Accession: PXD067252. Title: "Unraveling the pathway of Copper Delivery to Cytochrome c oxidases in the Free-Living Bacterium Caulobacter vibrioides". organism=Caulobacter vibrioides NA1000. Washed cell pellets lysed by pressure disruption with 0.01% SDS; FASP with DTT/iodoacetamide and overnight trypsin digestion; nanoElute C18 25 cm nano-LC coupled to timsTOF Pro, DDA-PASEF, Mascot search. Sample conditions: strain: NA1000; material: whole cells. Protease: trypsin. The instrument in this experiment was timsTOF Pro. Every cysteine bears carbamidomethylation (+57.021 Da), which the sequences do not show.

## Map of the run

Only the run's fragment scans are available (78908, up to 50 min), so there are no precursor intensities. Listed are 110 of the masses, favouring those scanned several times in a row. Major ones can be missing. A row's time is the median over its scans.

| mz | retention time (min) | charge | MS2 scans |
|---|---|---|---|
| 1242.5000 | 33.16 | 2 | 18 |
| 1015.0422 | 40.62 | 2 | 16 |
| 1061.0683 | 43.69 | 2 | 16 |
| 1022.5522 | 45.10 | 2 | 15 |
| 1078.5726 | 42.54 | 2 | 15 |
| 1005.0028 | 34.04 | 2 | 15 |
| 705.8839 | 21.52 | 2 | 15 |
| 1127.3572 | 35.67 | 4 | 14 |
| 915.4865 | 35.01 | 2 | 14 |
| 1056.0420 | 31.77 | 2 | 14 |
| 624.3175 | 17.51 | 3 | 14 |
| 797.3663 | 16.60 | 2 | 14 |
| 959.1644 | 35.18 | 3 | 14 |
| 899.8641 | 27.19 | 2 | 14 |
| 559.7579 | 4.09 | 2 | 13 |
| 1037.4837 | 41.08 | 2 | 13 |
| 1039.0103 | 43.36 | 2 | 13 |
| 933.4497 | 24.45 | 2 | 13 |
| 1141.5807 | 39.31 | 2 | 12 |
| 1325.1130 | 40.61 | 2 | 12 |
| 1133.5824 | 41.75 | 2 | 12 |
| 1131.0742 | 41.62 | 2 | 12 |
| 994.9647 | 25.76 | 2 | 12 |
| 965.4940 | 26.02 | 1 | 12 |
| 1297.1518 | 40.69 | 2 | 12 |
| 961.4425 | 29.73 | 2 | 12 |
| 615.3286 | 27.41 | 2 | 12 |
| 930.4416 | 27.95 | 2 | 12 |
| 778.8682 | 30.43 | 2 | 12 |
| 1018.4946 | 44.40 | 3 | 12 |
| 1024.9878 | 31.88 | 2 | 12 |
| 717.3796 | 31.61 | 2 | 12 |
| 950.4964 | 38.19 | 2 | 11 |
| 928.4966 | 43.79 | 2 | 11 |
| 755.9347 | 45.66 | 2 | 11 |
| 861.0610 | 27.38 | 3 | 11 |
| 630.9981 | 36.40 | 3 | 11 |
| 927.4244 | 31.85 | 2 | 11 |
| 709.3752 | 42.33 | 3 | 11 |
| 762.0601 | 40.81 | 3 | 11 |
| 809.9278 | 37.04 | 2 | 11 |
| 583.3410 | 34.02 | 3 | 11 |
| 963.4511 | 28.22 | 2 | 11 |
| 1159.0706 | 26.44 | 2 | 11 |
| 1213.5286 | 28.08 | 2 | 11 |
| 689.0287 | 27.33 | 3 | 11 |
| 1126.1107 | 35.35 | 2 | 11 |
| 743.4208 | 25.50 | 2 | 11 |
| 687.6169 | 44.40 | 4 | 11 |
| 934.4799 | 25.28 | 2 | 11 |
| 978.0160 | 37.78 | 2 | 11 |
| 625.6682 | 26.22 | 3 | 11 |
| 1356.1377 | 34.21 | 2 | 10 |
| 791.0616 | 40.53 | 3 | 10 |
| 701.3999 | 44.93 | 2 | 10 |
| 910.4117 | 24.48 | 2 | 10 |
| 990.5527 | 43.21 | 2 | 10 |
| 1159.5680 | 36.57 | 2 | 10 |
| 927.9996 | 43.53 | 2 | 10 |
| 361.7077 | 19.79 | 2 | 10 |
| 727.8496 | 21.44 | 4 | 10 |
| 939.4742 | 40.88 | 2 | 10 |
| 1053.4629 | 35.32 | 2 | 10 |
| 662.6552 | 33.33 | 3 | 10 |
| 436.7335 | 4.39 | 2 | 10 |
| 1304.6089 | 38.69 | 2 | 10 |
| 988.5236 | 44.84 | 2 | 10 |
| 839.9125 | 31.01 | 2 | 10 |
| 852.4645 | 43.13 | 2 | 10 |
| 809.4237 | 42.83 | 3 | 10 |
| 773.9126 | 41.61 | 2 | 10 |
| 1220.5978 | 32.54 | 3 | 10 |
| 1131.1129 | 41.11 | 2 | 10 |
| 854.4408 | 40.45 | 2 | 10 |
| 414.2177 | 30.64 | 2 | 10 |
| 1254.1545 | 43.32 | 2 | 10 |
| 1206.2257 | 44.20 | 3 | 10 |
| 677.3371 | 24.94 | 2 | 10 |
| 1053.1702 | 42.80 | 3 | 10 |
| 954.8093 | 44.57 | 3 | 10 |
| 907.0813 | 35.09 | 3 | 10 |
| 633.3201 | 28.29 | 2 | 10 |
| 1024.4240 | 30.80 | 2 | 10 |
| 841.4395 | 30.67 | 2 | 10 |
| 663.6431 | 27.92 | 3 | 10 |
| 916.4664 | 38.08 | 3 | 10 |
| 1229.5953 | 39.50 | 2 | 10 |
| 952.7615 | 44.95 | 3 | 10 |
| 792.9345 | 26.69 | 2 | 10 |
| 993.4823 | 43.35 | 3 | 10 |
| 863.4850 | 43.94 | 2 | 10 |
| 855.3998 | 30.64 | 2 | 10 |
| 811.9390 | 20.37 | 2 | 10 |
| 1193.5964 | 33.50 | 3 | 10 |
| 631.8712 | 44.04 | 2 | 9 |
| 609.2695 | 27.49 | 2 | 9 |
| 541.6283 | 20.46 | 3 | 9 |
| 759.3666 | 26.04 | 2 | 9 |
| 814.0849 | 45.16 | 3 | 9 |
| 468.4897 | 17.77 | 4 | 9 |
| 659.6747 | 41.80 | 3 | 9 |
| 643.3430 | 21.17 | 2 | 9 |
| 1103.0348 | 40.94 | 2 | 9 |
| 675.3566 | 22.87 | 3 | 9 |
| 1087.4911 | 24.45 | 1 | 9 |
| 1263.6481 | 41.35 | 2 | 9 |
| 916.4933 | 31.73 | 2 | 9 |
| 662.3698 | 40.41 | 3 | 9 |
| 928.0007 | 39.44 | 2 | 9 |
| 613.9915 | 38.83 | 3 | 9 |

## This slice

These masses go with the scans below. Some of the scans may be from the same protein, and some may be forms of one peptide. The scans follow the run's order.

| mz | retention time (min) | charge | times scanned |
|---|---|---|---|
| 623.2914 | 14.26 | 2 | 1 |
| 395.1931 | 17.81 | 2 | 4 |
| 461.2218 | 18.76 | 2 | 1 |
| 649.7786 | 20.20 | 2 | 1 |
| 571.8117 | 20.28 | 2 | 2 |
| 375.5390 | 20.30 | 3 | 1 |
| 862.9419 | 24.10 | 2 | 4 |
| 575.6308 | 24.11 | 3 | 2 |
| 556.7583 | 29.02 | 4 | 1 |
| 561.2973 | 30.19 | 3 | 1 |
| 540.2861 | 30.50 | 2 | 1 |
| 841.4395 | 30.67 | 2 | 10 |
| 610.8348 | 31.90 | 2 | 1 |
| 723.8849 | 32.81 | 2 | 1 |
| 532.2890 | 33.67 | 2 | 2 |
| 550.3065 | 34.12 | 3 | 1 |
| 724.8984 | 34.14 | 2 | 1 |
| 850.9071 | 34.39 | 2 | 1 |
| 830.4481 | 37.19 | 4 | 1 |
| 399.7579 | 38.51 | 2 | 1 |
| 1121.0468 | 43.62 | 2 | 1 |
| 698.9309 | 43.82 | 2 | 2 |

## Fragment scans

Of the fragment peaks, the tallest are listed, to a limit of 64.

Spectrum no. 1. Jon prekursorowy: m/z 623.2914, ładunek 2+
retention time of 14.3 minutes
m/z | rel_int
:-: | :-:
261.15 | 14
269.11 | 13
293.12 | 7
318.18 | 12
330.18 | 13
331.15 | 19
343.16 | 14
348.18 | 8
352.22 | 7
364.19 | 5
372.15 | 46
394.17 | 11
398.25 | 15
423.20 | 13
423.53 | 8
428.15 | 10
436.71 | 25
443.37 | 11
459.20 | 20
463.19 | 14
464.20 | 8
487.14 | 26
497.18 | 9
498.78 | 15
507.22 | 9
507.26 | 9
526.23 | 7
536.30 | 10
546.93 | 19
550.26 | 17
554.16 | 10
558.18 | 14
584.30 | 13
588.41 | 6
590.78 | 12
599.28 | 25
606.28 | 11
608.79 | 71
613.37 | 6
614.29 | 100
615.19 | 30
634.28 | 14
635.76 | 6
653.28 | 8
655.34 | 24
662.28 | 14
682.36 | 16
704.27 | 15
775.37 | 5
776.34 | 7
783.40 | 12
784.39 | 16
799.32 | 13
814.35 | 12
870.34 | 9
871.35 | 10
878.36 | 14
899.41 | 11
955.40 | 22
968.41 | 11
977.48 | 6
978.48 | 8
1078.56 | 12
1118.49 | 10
Annotated peaks: nothing assigned
Hits: unidentified

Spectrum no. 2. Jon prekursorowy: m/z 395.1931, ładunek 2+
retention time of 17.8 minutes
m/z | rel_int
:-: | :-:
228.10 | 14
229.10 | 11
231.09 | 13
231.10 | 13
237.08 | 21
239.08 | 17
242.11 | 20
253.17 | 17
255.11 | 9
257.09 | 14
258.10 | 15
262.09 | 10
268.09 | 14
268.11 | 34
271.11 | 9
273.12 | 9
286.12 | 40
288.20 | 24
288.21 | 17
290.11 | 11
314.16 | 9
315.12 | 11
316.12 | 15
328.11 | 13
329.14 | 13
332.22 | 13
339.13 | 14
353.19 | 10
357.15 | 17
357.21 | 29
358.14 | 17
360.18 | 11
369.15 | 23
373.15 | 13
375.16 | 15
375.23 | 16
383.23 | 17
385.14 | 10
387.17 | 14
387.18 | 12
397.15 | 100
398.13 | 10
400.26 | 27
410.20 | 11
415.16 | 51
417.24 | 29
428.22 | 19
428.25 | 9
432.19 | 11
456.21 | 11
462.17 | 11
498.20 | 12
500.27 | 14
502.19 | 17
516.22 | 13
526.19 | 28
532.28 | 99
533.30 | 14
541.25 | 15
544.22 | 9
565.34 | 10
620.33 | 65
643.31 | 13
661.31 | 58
Annotated peaks: nothing assigned
Hits: no confident match

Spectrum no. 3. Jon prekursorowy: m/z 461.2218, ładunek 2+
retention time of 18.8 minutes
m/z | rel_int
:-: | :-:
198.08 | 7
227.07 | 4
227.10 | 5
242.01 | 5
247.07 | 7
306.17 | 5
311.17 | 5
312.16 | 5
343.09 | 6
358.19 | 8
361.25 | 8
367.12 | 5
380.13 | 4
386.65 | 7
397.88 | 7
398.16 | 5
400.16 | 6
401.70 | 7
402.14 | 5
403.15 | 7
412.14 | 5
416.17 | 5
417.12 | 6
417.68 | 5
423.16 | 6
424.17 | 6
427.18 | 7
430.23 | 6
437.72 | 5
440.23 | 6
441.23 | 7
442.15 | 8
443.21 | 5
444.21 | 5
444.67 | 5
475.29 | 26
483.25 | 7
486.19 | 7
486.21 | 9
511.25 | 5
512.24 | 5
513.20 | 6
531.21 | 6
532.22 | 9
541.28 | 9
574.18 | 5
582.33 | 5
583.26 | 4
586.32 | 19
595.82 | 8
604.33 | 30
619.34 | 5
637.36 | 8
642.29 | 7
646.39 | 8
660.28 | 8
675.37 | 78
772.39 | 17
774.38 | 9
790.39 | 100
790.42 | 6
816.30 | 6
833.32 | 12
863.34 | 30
Annotated peaks: 247.07: b2+; 361.25: y3+; 475.29: y4+; 586.32: y5-H2O+; 604.33: y5+; 675.37: y6+; 772.39: y7-H2O+; 790.39: y7+
Hits:
1) MDAENTLK, 99%
From: NADH-ubiquinone oxidoreductase (CCNA_03538, A0A0H3CF78)

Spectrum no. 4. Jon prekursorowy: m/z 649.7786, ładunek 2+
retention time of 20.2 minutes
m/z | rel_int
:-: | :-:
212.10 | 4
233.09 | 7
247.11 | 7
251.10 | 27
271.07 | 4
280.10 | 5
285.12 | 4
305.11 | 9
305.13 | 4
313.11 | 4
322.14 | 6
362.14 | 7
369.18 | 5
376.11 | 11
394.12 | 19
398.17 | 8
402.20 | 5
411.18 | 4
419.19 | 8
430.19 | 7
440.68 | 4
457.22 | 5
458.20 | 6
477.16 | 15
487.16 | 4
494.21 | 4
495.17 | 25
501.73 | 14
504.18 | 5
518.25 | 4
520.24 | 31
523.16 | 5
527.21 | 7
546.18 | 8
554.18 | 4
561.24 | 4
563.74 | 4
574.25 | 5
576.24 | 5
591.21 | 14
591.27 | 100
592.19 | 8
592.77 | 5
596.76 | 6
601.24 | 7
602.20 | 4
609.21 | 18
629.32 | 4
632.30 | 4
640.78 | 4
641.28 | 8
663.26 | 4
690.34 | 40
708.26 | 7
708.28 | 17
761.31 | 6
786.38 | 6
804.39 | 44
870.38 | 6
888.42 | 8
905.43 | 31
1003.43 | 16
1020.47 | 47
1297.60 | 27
Annotated peaks: 458.20: b4-H2O+; 520.24: y4+; 640.78: precursor-H2O++; 641.28: precursor-NH3++; 761.31: b7-H2O+
Hits:
1) MGMRESSDTER, 50%
From: HTH transcriptional regulator (hipB, A0A0H3C2L6), if the peptide is right

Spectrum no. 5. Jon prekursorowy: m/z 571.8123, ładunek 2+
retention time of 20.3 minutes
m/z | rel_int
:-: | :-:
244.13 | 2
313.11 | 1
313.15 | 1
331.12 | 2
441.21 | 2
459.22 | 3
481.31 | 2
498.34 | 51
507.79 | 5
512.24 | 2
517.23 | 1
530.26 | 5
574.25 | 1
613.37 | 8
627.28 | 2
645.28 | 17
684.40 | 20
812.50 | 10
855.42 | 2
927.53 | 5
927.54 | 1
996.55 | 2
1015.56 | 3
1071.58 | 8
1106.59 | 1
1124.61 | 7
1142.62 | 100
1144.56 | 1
Annotated peaks: 244.13: int(DK); 313.11: b4-H2O+; 331.12: b4+; 441.21: b5-H2O+; 459.22: b5+; 481.31: y4-NH3+; 498.34: y4+; 507.79: y9++; 512.24: b6-H2O+; 530.26: b6+; 613.37: y5+; 627.28: b7-H2O+; 645.28: b7+; 684.40: y6+; 812.50: y7+; 855.42: b9+; 927.53: y8+; 996.55: y9-H2O+; 1071.58: y10+; 1142.62: precursor+
Hits:
1) AGSDKADPLIR, 99%
From: Beta-barrel assembly machine (BAM) protein BamF (bamF, A0A0H3C6G4)

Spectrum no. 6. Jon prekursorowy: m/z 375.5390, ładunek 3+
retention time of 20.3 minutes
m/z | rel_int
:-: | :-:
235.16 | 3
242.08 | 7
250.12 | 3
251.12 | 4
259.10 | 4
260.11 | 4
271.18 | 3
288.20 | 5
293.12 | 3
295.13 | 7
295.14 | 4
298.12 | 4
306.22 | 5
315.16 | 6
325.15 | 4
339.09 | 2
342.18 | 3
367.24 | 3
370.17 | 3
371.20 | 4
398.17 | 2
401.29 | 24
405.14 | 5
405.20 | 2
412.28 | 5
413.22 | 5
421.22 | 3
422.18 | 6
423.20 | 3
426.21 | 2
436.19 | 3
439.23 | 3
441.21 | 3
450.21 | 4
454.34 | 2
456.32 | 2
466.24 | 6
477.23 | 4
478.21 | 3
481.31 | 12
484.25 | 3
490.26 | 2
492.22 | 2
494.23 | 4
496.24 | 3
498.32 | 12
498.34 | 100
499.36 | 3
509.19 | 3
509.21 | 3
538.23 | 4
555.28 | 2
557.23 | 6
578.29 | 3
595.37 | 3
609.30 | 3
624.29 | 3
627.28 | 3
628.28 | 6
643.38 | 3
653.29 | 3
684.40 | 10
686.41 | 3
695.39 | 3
Annotated peaks: 242.08: int(GS(-18.01)D); 271.18: y2-NH3+; 288.20: y2+; 370.17: int(GS(-18.01)DK); 401.29: y3+; 423.20: b5-H2O+; 441.21: b5+; 481.31: y4-NH3+; 490.26: y9-NH3++; 494.23: b6-H2O+; 498.34: y4+; 627.28: b7+; 684.40: y6+
Hits:
1) AGS(-18.01)DKADPLIR, 25%
2) AGSD(-18.01)KADPLIR, 15%
From: Beta-barrel assembly machine (BAM) protein BamF (bamF, A0A0H3C6G4), if the peptide is right

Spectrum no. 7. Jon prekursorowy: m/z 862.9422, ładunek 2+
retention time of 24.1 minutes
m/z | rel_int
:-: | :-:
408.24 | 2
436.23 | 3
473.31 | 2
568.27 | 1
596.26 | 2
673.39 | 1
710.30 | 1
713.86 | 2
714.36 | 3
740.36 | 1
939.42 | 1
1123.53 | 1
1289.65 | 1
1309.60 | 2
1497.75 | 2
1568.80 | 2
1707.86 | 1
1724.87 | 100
Annotated peaks: 436.23: b5+; 473.31: y5+; 568.27: a6+; 596.26: b6+; 673.39: y7+; 710.30: b8+; 713.86: y14++; 714.36: y14++ isotope; 740.36: b16++; 939.42: b10+; 1123.53: b12+; 1289.65: y13+; 1309.60: b14+; 1497.75: y15+; 1568.80: y16+; 1724.87: precursor+
Hits:
1) GVAAHCGGQTIAEGVAVK, 99%
From: L-threonine dehydratase catabolic TdcB (CCNA_03750, A0A0H3CE74)

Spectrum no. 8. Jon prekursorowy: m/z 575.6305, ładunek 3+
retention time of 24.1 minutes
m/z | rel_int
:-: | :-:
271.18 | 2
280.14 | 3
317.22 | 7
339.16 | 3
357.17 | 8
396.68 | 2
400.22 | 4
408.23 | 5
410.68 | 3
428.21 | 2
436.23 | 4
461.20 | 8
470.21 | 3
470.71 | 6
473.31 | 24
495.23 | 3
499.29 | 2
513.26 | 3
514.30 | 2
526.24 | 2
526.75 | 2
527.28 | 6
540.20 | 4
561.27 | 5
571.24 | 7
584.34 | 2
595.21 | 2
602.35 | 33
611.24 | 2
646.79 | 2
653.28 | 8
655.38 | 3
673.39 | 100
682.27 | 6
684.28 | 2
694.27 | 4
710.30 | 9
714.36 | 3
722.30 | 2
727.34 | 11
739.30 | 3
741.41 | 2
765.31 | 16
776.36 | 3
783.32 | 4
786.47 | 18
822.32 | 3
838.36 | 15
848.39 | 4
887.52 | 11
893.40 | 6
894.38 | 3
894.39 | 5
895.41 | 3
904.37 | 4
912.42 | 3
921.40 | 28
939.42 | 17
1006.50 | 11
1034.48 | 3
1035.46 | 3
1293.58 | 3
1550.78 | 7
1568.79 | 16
Same neutral mass as scan 7, at another charge and at about the same time. Shared peaks include scan 7's b5+, b8+, b10+, y5+, y7+ and y16+.
Annotated peaks: 280.14: int(AAH); 317.22: y3+; 408.23: a5+; 410.68: b9-H2O++; 436.23: b5+; 461.20: b10-H2O++; 470.21: b10++; 473.31: y5+; 499.29: y10-H2O++; 526.75: b11++; 584.34: y6-H2O+; 602.35: y6+; 646.79: b14-NH3++; 653.28: b7+; 655.38: y7-H2O+; 673.39: y7+; 710.30: b8+; 786.47: y8+; 838.36: b9+; 887.52: y9+; 921.40: b10-H2O+; 939.42: b10+; 1034.48: b11-H2O+; 1035.46: b11-NH3+; 1550.78: y16-H2O+; 1568.79: y16+
Hits:
1) GVAAHCGGQTIAEGVAVK, 99%
From: L-threonine dehydratase catabolic TdcB (CCNA_03750, A0A0H3CE74)

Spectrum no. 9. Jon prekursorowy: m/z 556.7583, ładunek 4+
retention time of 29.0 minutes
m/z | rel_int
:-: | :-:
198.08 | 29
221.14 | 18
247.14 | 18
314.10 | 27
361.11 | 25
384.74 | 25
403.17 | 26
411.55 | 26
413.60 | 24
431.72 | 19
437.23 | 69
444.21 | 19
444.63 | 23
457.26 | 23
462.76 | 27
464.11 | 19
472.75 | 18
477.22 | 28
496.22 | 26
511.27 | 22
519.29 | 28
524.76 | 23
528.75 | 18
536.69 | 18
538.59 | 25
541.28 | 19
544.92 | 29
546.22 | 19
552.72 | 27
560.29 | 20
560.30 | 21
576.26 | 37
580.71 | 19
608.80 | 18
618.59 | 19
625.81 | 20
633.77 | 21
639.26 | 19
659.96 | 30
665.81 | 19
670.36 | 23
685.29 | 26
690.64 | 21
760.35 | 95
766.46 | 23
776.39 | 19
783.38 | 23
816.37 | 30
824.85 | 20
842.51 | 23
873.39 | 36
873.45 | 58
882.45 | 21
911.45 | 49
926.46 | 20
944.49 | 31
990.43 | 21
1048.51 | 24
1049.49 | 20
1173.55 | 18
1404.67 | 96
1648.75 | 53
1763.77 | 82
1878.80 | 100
Annotated peaks: 411.55: y11+++; 524.76: y9++; 560.29: y10++; 576.26: b5+; 659.96: y18+++; 665.81: y12-NH3++; 760.35: y14++; 816.37: y15-NH3++; 873.39: y16-H2O++; 911.45: y8+; 1048.51: y9+; 1404.67: y13+; 1648.75: y15+; 1763.77: y16+; 1878.80: y17+
Hits:
1) FVVDDEN(+0.98)GDLAHKDESFASK, 95%
From: Beta-barrel assembly machine (BAM) protein BamF (bamF, A0A0H3C6G4)

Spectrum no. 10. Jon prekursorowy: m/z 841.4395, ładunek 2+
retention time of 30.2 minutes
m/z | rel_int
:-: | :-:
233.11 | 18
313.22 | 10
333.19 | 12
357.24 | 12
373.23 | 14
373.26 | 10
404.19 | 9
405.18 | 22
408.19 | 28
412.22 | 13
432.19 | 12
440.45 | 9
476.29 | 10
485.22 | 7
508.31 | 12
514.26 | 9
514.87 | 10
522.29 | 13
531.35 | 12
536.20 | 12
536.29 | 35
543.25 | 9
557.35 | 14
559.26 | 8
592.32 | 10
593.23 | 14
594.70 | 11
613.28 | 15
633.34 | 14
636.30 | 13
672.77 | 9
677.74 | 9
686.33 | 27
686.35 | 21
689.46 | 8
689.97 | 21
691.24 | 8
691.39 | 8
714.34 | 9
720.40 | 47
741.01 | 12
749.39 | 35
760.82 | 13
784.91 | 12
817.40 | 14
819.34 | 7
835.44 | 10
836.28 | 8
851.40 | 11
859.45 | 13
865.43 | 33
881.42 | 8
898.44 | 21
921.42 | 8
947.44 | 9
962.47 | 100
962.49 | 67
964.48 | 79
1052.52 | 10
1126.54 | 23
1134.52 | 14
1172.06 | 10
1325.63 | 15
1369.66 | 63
Annotated peaks: 313.22: b3+; 333.19: y3+; 405.18: int(TTAM); 408.19: int(PFY); 536.29: int(KPFY); 557.35: b5+; 636.30: y6+; 720.40: b6+; 749.39: y14++; 784.91: y15++; 865.43: y9+; 962.47: y10+; 1369.66: y13+
Hits:
1) LAKPFYPGATTAMGTR, 99%
From: NADH-ubiquinone oxidoreductase (CCNA_03538, A0A0H3CF78)

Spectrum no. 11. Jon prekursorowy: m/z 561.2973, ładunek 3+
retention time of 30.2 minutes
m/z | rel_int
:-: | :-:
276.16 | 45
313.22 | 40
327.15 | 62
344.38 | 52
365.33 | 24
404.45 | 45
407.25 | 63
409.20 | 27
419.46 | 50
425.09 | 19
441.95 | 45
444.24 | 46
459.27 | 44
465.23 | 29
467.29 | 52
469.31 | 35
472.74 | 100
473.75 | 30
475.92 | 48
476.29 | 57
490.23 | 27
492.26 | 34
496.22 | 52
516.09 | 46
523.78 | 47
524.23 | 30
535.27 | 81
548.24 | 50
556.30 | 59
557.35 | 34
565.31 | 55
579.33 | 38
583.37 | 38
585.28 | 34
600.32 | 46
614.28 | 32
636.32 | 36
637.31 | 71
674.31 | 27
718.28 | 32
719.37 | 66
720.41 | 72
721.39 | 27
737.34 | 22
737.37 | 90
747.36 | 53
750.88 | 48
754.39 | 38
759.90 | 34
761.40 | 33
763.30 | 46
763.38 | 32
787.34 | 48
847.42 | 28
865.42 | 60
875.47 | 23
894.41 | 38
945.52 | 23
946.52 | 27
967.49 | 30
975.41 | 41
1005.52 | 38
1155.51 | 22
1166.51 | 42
The same neutral mass as scan 10, in a different charge state and at about the same time. Shared peaks include that scan's b3+, b5+, b6+ and y9+.
Annotated peaks: 276.16: y2+; 313.22: b3+; 472.74: y10-H2O++; 523.78: b10++; 535.27: y5+; 557.35: b5+; 565.31: b11-H2O++; 636.32: y6+; 720.41: b6+; 737.37: y7+; 754.39: b15++; 847.42: y9-H2O+; 865.42: y9+; 945.52: b9+; 946.52: b9+ isotope
Hits:
1) LAKPFYPGATTAMGTR, 99%
From: NADH-ubiquinone oxidoreductase (CCNA_03538, A0A0H3CF78)

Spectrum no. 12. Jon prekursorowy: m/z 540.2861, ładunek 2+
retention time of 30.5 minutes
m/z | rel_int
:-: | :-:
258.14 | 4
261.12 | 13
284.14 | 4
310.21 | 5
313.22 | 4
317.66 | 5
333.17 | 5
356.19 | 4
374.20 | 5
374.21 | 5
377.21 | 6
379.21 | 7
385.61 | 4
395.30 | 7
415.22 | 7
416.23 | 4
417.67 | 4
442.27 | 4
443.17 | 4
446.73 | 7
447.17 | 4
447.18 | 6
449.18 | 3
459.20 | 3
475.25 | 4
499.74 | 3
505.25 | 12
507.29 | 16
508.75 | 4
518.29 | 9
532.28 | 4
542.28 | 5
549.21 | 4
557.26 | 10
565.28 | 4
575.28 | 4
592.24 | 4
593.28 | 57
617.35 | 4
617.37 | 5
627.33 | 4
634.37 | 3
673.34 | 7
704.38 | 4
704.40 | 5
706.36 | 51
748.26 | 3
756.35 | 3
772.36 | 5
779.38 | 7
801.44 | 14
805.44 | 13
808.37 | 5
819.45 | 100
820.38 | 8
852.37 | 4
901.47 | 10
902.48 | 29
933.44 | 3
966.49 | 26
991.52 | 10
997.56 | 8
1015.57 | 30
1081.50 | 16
Annotated peaks: 261.12: b2+; 356.19: b3-H2O+; 374.21: b3+; 377.21: y3+; 593.28: y5+; 706.36: y6+; 801.44: y7-H2O+; 819.45: y7+; 902.48: y8-CH4SO+; 933.44: b8+; 966.49: y8+
Hits:
1) LM(+15.99)LLSETEK, 99%
From: L-threonine dehydratase catabolic TdcB (CCNA_03750, A0A0H3CE74)

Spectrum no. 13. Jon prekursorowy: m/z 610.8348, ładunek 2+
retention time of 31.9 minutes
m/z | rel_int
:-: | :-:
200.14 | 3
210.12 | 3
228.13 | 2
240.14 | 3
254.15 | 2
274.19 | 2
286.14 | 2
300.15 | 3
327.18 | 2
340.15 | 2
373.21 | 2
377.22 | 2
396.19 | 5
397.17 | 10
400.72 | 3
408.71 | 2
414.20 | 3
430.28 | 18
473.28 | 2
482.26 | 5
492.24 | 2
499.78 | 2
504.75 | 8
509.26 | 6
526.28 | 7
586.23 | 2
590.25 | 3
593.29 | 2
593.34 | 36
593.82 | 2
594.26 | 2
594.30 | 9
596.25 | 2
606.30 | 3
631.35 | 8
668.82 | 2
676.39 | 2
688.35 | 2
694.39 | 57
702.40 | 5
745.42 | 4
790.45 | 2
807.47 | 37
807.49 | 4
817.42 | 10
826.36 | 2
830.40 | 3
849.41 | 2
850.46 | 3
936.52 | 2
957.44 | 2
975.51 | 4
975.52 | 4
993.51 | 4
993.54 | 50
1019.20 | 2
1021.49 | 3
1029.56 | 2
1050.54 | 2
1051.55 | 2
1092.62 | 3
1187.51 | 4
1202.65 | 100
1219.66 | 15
Annotated peaks: 200.14: a2+; 210.12: b2-H2O+; 228.13: b2+; 274.19: y2+; 286.14: int(VGE); 300.15: int(GEL); 396.19: b4-H2O+; 397.17: b4-NH3+; 414.20: b4+; 430.28: y4+; 593.34: y5+; 676.39: y6-H2O+; 694.39: y6+; 790.45: y7-NH3+; 807.47: y7+; 830.40: b8-H2O+; 936.52: y8+; 975.52: y9-H2O+; 993.54: y9+; 1092.62: y10+
Hits:
1) QVGELTYGVVR, 99%
From: L-threonine dehydratase catabolic TdcB (CCNA_03750, A0A0H3CE74)

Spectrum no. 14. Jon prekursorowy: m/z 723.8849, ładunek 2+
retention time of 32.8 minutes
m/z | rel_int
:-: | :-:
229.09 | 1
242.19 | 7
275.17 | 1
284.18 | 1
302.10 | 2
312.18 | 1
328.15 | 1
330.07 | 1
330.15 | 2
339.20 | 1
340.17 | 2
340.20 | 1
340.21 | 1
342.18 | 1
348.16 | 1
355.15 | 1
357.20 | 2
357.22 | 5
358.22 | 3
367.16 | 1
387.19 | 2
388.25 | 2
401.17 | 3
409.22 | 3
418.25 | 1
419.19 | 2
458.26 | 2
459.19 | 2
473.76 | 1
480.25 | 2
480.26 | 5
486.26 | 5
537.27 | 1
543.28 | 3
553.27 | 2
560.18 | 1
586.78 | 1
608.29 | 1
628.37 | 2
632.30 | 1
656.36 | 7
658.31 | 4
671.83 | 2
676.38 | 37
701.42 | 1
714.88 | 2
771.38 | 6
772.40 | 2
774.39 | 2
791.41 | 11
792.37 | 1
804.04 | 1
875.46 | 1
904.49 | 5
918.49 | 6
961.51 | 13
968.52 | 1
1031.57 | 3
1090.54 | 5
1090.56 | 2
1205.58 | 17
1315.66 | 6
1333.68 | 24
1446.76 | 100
Annotated peaks: 242.19: b2+; 302.10: int(DEG); 339.20: b3-H2O+; 357.22: b3+; 409.22: y3+; 458.26: a4+; 480.26: y4+; 486.26: b4+; 537.27: y10-NH3++; 543.28: b5+; 656.36: b6+; 676.38: y6+; 714.88: precursor-H2O++; 771.38: b7+; 774.39: y7-NH3+; 791.41: y7+; 904.49: y8+; 961.51: y9+; 1090.56: y10+; 1205.58: y11+; 1315.66: y12-H2O+; 1333.68: y12+; 1446.76: precursor+
Hits:
1) LKDEGLDPVAFSR, 99%
From: NADH-ubiquinone oxidoreductase (CCNA_03538, A0A0H3CF78)

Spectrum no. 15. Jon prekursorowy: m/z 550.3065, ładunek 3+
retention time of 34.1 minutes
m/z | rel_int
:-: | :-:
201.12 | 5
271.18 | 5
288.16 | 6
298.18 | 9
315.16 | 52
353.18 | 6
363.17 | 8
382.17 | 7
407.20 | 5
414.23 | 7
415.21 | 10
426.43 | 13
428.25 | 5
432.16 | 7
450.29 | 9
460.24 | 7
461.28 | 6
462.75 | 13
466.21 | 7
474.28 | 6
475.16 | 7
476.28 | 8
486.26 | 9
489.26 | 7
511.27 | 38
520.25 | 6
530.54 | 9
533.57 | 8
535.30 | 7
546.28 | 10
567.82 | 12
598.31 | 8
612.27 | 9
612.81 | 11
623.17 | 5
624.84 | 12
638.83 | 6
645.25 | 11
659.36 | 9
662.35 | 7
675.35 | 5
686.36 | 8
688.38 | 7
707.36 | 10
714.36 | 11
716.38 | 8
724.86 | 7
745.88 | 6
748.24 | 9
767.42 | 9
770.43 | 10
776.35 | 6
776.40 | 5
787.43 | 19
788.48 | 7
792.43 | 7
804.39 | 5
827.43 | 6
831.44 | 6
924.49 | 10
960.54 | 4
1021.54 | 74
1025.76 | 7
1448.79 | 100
Annotated peaks: 201.12: b2+; 288.16: b3+; 315.16: int(SIN); 414.23: int(VSIN); 462.75: y9++; 489.26: y5+; 511.27: y10++; 567.82: y11++; 624.84: y12++; 659.36: y7+; 716.38: b14++; 787.43: y8+; 924.49: y9+; 1021.54: y10+; 1448.79: y14+
Hits:
1) TVSINIPHQLGAAEAK, 99%
From: Polyhydroxyalkanoic acid system protein (CCNA_03213, A0A0H3CCJ7)

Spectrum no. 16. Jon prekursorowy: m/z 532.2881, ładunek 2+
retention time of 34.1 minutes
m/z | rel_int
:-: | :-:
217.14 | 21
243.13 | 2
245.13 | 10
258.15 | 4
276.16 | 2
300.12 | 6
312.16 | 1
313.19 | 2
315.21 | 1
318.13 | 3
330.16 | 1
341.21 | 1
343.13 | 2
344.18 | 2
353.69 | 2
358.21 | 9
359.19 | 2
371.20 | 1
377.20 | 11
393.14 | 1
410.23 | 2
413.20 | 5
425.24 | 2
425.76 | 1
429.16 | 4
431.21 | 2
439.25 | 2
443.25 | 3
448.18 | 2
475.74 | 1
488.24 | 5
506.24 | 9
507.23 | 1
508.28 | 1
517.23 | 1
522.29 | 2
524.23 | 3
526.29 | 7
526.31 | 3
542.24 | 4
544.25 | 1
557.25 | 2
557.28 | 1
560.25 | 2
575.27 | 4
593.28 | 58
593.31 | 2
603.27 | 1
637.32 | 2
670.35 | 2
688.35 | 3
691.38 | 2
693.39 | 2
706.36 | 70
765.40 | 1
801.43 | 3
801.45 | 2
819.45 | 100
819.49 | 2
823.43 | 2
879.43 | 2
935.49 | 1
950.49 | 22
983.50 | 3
Compared with scan 12, the neutral mass is about 16.00 Da lighter. Shared peaks include that scan's y3+, y5+, y6+ and y7+. Moved by the same mass: that scan's b2+ to 245.13, b3+ to 358.21, y8+ to 950.49.
Annotated peaks: 217.14: a2+; 245.13: b2+; 258.15: y2-H2O+; 276.16: y2+; 312.16: int(LSE-H2O); 330.16: int(LSE); 353.69: y6++; 358.21: b3+; 359.19: y3-H2O+; 377.20: y3+; 410.23: y7++; 431.21: int(LSET); 443.25: int(LLSE); 475.74: y8++; 488.24: y4-H2O+; 506.24: y4+; 575.27: y5-H2O+; 593.28: y5+; 688.35: y6-H2O+; 706.36: y6+; 801.43: y7-H2O+; 819.45: y7+; 950.49: y8+
Hits:
1) LMLLSETEK, 99%
From: L-threonine dehydratase catabolic TdcB (CCNA_03750, A0A0H3CE74)

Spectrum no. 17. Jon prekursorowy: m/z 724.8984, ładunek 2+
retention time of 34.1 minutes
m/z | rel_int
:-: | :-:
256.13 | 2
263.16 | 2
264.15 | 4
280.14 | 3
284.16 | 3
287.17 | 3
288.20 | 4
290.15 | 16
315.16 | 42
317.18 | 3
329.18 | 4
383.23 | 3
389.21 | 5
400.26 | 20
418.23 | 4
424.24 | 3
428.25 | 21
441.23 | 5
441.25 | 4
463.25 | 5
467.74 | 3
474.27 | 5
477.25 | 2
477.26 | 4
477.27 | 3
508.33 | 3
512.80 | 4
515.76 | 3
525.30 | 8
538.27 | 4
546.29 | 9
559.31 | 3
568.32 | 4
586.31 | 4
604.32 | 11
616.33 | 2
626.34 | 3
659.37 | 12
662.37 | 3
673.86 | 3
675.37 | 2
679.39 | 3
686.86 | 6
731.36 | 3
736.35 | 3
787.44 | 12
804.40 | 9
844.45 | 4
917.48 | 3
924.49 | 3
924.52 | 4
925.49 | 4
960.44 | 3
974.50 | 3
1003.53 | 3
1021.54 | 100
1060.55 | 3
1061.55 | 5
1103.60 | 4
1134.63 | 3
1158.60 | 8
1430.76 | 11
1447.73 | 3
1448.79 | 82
Compared with scan 15, the neutral mass is about 200.12 Da lighter. Recurring here: that scan's y7+, y8+, y9+ and y10+. Shifted by that mass, divided by the ion's charge: that scan's b14++ to 616.33 (b12++ here).
Annotated peaks: 287.17: a3+; 315.16: b3+; 329.18: y3-H2O+; 400.26: a4+; 418.23: y4+; 428.25: b4+; 525.30: b5+; 546.29: y6+; 559.31: y11-NH3++; 616.33: b12++; 659.37: y7+; 662.37: b6+; 787.44: y8+; 924.49: y9+; 1003.53: y10-H2O+; 1021.54: y10+; 1134.63: y11+; 1448.79: precursor+
Hits:
1) SINIPHQLGAAEAK, 99%
From: Polyhydroxyalkanoic acid system protein (CCNA_03213, A0A0H3CCJ7)

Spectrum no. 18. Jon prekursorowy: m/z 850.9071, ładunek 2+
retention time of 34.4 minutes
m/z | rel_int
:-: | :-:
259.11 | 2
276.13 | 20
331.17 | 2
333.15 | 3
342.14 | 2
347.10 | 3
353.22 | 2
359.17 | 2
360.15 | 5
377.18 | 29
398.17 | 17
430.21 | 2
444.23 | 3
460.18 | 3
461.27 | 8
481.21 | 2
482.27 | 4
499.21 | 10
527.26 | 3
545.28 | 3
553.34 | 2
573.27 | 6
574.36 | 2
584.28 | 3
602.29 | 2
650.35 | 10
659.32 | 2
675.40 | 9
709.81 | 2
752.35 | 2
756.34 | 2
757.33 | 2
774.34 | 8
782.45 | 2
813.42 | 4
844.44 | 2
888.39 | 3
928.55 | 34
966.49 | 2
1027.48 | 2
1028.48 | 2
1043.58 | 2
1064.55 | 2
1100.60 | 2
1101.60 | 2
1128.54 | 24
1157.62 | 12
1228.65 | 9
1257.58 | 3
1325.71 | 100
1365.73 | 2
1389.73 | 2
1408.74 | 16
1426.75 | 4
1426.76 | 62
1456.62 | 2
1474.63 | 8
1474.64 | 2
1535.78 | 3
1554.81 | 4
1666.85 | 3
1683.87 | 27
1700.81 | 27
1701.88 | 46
Annotated peaks: 444.23: b4+; 545.28: a5+; 573.27: b5+; 650.35: y6+; 813.42: y7+; 888.39: b8+; 1128.54: y10+; 1257.58: y11+; 1456.62: y13-H2O+; 1474.63: y13+; 1700.81: precursor+
Hits:
1) IIGCEPAM(+15.99)YPSFTAK, 90%
From: L-threonine dehydratase catabolic TdcB (CCNA_03750, A0A0H3CE74)
Apparently also in the isolation window: FQTPAGGDPGVTLTNVK [z=2] - 276.13: b2+; 377.18: b3+; 461.27: y4+; 574.36: y5+; 602.29: b6+; 659.32: b7+; 675.40: y6+; 774.34: b8+; 928.55: y9+; 1027.48: b11+; 1100.60: y11+; 1157.62: y12+; 1228.65: y13+; 1325.71: y14+; 1426.76: y15+; 1554.81: y16+

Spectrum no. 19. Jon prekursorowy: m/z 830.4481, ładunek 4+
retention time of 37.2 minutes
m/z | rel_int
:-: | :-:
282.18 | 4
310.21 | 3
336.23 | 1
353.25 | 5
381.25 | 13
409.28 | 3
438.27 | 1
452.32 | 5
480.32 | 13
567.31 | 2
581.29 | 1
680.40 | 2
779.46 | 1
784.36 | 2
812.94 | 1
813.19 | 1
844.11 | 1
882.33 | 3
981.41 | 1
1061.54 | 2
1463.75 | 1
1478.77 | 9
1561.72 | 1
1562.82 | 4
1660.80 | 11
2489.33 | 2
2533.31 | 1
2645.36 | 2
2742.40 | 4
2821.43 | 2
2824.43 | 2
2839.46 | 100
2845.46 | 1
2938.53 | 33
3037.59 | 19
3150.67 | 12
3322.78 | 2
Annotated peaks: 282.18: b3+; 310.21: int(PLV); 353.25: a4+; 381.25: b4+; 409.28: int(PLVV); 452.32: a5+; 480.32: b5+; 844.11: y23+++; 1478.77: y13+; 2645.36: y24+; 2742.40: y25+; 2821.43: y26-H2O+; 2839.46: y26+; 2938.53: y27+; 3037.59: y28+; 3150.67: y29+
Hits:
1) APLVVPPDYALRPPAPGEPRPQELQPESAAR, 90%
From: Beta-barrel assembly machine (BAM) protein BamF (bamF, A0A0H3C6G4)

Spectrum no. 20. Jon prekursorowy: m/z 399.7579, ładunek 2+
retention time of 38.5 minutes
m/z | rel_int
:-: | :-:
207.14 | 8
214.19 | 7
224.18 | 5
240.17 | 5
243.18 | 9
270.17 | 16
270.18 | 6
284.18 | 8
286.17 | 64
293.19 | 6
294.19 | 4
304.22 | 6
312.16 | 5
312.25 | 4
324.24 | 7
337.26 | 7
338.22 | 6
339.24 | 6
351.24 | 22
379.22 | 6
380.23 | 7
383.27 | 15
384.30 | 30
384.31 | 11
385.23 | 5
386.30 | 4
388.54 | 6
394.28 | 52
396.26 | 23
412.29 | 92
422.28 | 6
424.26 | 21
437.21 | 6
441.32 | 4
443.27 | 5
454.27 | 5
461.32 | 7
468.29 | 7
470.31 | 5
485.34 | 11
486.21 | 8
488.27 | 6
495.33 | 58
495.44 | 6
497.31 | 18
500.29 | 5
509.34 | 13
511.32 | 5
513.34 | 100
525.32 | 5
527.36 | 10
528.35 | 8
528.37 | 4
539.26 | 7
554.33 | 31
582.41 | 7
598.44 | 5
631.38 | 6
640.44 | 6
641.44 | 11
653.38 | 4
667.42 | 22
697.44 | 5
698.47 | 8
Annotated peaks: 286.17: y3+; 339.24: int(KLP); 396.26: int(KLPG); 412.29: int(GIKL); 495.33: b5-H2O+; 513.34: b5+; 527.36: y5+; 640.44: y6+; 667.42: b7+
Hits:
1) TGIKLPGL, 55%
From: Beta-barrel assembly machine (BAM) protein BamF (bamF, A0A0H3C6G4), if the peptide is right

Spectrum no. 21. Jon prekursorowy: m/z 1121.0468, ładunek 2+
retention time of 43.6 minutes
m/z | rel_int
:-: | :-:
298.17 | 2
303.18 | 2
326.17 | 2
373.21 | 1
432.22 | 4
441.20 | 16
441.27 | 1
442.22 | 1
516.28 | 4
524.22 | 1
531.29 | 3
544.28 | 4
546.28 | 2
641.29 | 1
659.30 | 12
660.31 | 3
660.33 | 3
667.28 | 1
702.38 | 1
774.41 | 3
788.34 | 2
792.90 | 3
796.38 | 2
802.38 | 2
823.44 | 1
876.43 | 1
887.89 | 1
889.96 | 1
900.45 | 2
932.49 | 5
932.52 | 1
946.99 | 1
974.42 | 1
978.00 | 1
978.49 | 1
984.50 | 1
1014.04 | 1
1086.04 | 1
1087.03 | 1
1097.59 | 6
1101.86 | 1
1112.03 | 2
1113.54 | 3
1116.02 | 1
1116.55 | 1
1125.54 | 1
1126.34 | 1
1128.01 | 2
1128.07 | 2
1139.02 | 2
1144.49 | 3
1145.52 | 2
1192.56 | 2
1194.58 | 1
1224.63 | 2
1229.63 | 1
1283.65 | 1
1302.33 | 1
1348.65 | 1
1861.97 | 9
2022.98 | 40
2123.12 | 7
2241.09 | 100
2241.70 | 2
Annotated peaks: 303.18: y3+; 326.17: int(PEV); 432.22: y4+; 441.20: int(PEVD); 516.28: a5+; 531.29: y5+; 544.28: b5+; 641.29: b6-H2O+; 659.30: b6+; 660.33: y6+; 1097.59: y10+; 1112.03: precursor-H2O++; 1144.49: b10+; 2022.98: y18+; 2241.09: precursor+
Hits:
1) AFPEVDPEQMPQVLEVEAGR, 90%
From: PaaI thioesterase family protein (CCNA_03679, A0A0H3CC74)

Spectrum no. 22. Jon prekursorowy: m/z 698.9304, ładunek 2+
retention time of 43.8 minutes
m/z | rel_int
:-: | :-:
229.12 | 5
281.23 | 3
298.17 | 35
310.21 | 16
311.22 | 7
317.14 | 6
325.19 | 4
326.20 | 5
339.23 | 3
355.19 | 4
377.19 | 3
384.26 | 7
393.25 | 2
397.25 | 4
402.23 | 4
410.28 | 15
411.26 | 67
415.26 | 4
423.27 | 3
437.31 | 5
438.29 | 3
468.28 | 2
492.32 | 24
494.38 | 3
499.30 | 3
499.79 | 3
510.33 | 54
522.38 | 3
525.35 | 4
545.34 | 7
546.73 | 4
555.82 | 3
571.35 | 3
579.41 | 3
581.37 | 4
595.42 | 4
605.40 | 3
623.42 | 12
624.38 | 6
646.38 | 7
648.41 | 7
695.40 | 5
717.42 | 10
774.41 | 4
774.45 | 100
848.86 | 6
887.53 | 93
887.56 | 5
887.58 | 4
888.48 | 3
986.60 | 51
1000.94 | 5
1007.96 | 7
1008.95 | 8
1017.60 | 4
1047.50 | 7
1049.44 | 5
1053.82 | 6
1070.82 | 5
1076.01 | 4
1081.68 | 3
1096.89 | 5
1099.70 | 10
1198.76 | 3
Annotated peaks: 298.17: b3+; 310.21: int(PVL); 317.14: int(GATS); 393.25: b4-H2O+; 411.26: b4+; 415.26: int(TSLI); 492.32: b5-H2O+; 510.33: b5+; 545.34: y5+; 595.42: a6+; 605.40: b6-H2O+; 623.42: b6+; 646.38: y6+; 648.41: y13++; 717.42: y7+; 774.45: y8+; 887.53: y9+; 986.60: y10+; 1081.68: y11-H2O+; 1099.70: y11+; 1198.76: y12+
Hits:
1) TPVLVLGATSLIGR, 99%
From: NADH-ubiquinone oxidoreductase (CCNA_03538, A0A0H3CF78)

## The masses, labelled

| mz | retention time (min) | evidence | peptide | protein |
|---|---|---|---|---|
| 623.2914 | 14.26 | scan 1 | unknown | - |
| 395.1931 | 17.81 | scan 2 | unknown | - |
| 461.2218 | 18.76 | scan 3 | MDAENTLK | NADH-ubiquinone oxidoreductase (A0A0H3CF78) |
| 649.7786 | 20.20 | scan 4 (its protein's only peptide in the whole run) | MGMRESSDTER (uncertain) | hipB, if the peptide is right (rests on one peptide) |
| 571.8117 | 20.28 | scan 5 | AGSDKADPLIR | bamF |
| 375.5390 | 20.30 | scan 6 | AGS(-18.01)DKADPLIR (only a guess) | bamF, if the peptide is right |
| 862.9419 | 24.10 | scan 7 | GVAAHCGGQTIAEGVAVK | L-threonine dehydratase catabolic TdcB (A0A0H3CE74) |
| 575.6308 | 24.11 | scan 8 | GVAAHCGGQTIAEGVAVK | L-threonine dehydratase catabolic TdcB (A0A0H3CE74) |
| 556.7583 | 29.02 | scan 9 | FVVDDEN(+0.98)GDLAHKDESFASK | bamF |
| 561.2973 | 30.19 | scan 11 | LAKPFYPGATTAMGTR | NADH-ubiquinone oxidoreductase (A0A0H3CF78) |
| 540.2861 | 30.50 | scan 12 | LM(+15.99)LLSETEK | L-threonine dehydratase catabolic TdcB (A0A0H3CE74) |
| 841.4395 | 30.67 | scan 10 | LAKPFYPGATTAMGTR | NADH-ubiquinone oxidoreductase (A0A0H3CF78) |
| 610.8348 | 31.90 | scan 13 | QVGELTYGVVR | L-threonine dehydratase catabolic TdcB (A0A0H3CE74) |
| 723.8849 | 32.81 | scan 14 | LKDEGLDPVAFSR | NADH-ubiquinone oxidoreductase (A0A0H3CF78) |
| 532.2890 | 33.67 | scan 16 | LMLLSETEK | L-threonine dehydratase catabolic TdcB (A0A0H3CE74) |
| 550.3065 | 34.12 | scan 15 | TVSINIPHQLGAAEAK | Polyhydroxyalkanoic acid system protein (A0A0H3CCJ7) |
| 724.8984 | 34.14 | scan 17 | SINIPHQLGAAEAK | Polyhydroxyalkanoic acid system protein (A0A0H3CCJ7) |
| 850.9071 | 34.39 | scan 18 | IIGCEPAM(+15.99)YPSFTAK | L-threonine dehydratase catabolic TdcB (A0A0H3CE74) |
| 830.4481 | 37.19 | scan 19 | APLVVPPDYALRPPAPGEPRPQELQPESAAR | bamF |
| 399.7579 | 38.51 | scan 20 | TGIKLPGL (uncertain) | bamF, if the peptide is right |
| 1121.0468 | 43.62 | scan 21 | AFPEVDPEQMPQVLEVEAGR | PaaI thioesterase family protein (A0A0H3CC74) |
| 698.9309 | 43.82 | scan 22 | TPVLVLGATSLIGR | NADH-ubiquinone oxidoreductase (A0A0H3CF78) |

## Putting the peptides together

- Scans 3, 10, 11, 14 and 22: 4 peptides of NADH-ubiquinone oxidoreductase (CCNA_03538, A0A0H3CF78). These scans cover residues 1-22, 28-40 and 244-259 of its 289 residues.
- Scans 5, 9 and 19: 3 peptides of Beta-barrel assembly machine (BAM) protein BamF (bamF, A0A0H3C6G4). These scans cover residues 46-76 and 99-129 of its 189 residues. Scans 6 and 20 may belong here too.
- Scans 7, 8, 12, 13, 16 and 18: 4 peptides of L-threonine dehydratase catabolic TdcB (CCNA_03750, A0A0H3CE74). These scans cover residues 60-68, 199-213 and 216-244 of its 400 residues.
- Scans 15 and 17: 2 peptides of Polyhydroxyalkanoic acid system protein (CCNA_03213, A0A0H3CCJ7). These scans cover residues 4-19 of its 102 residues.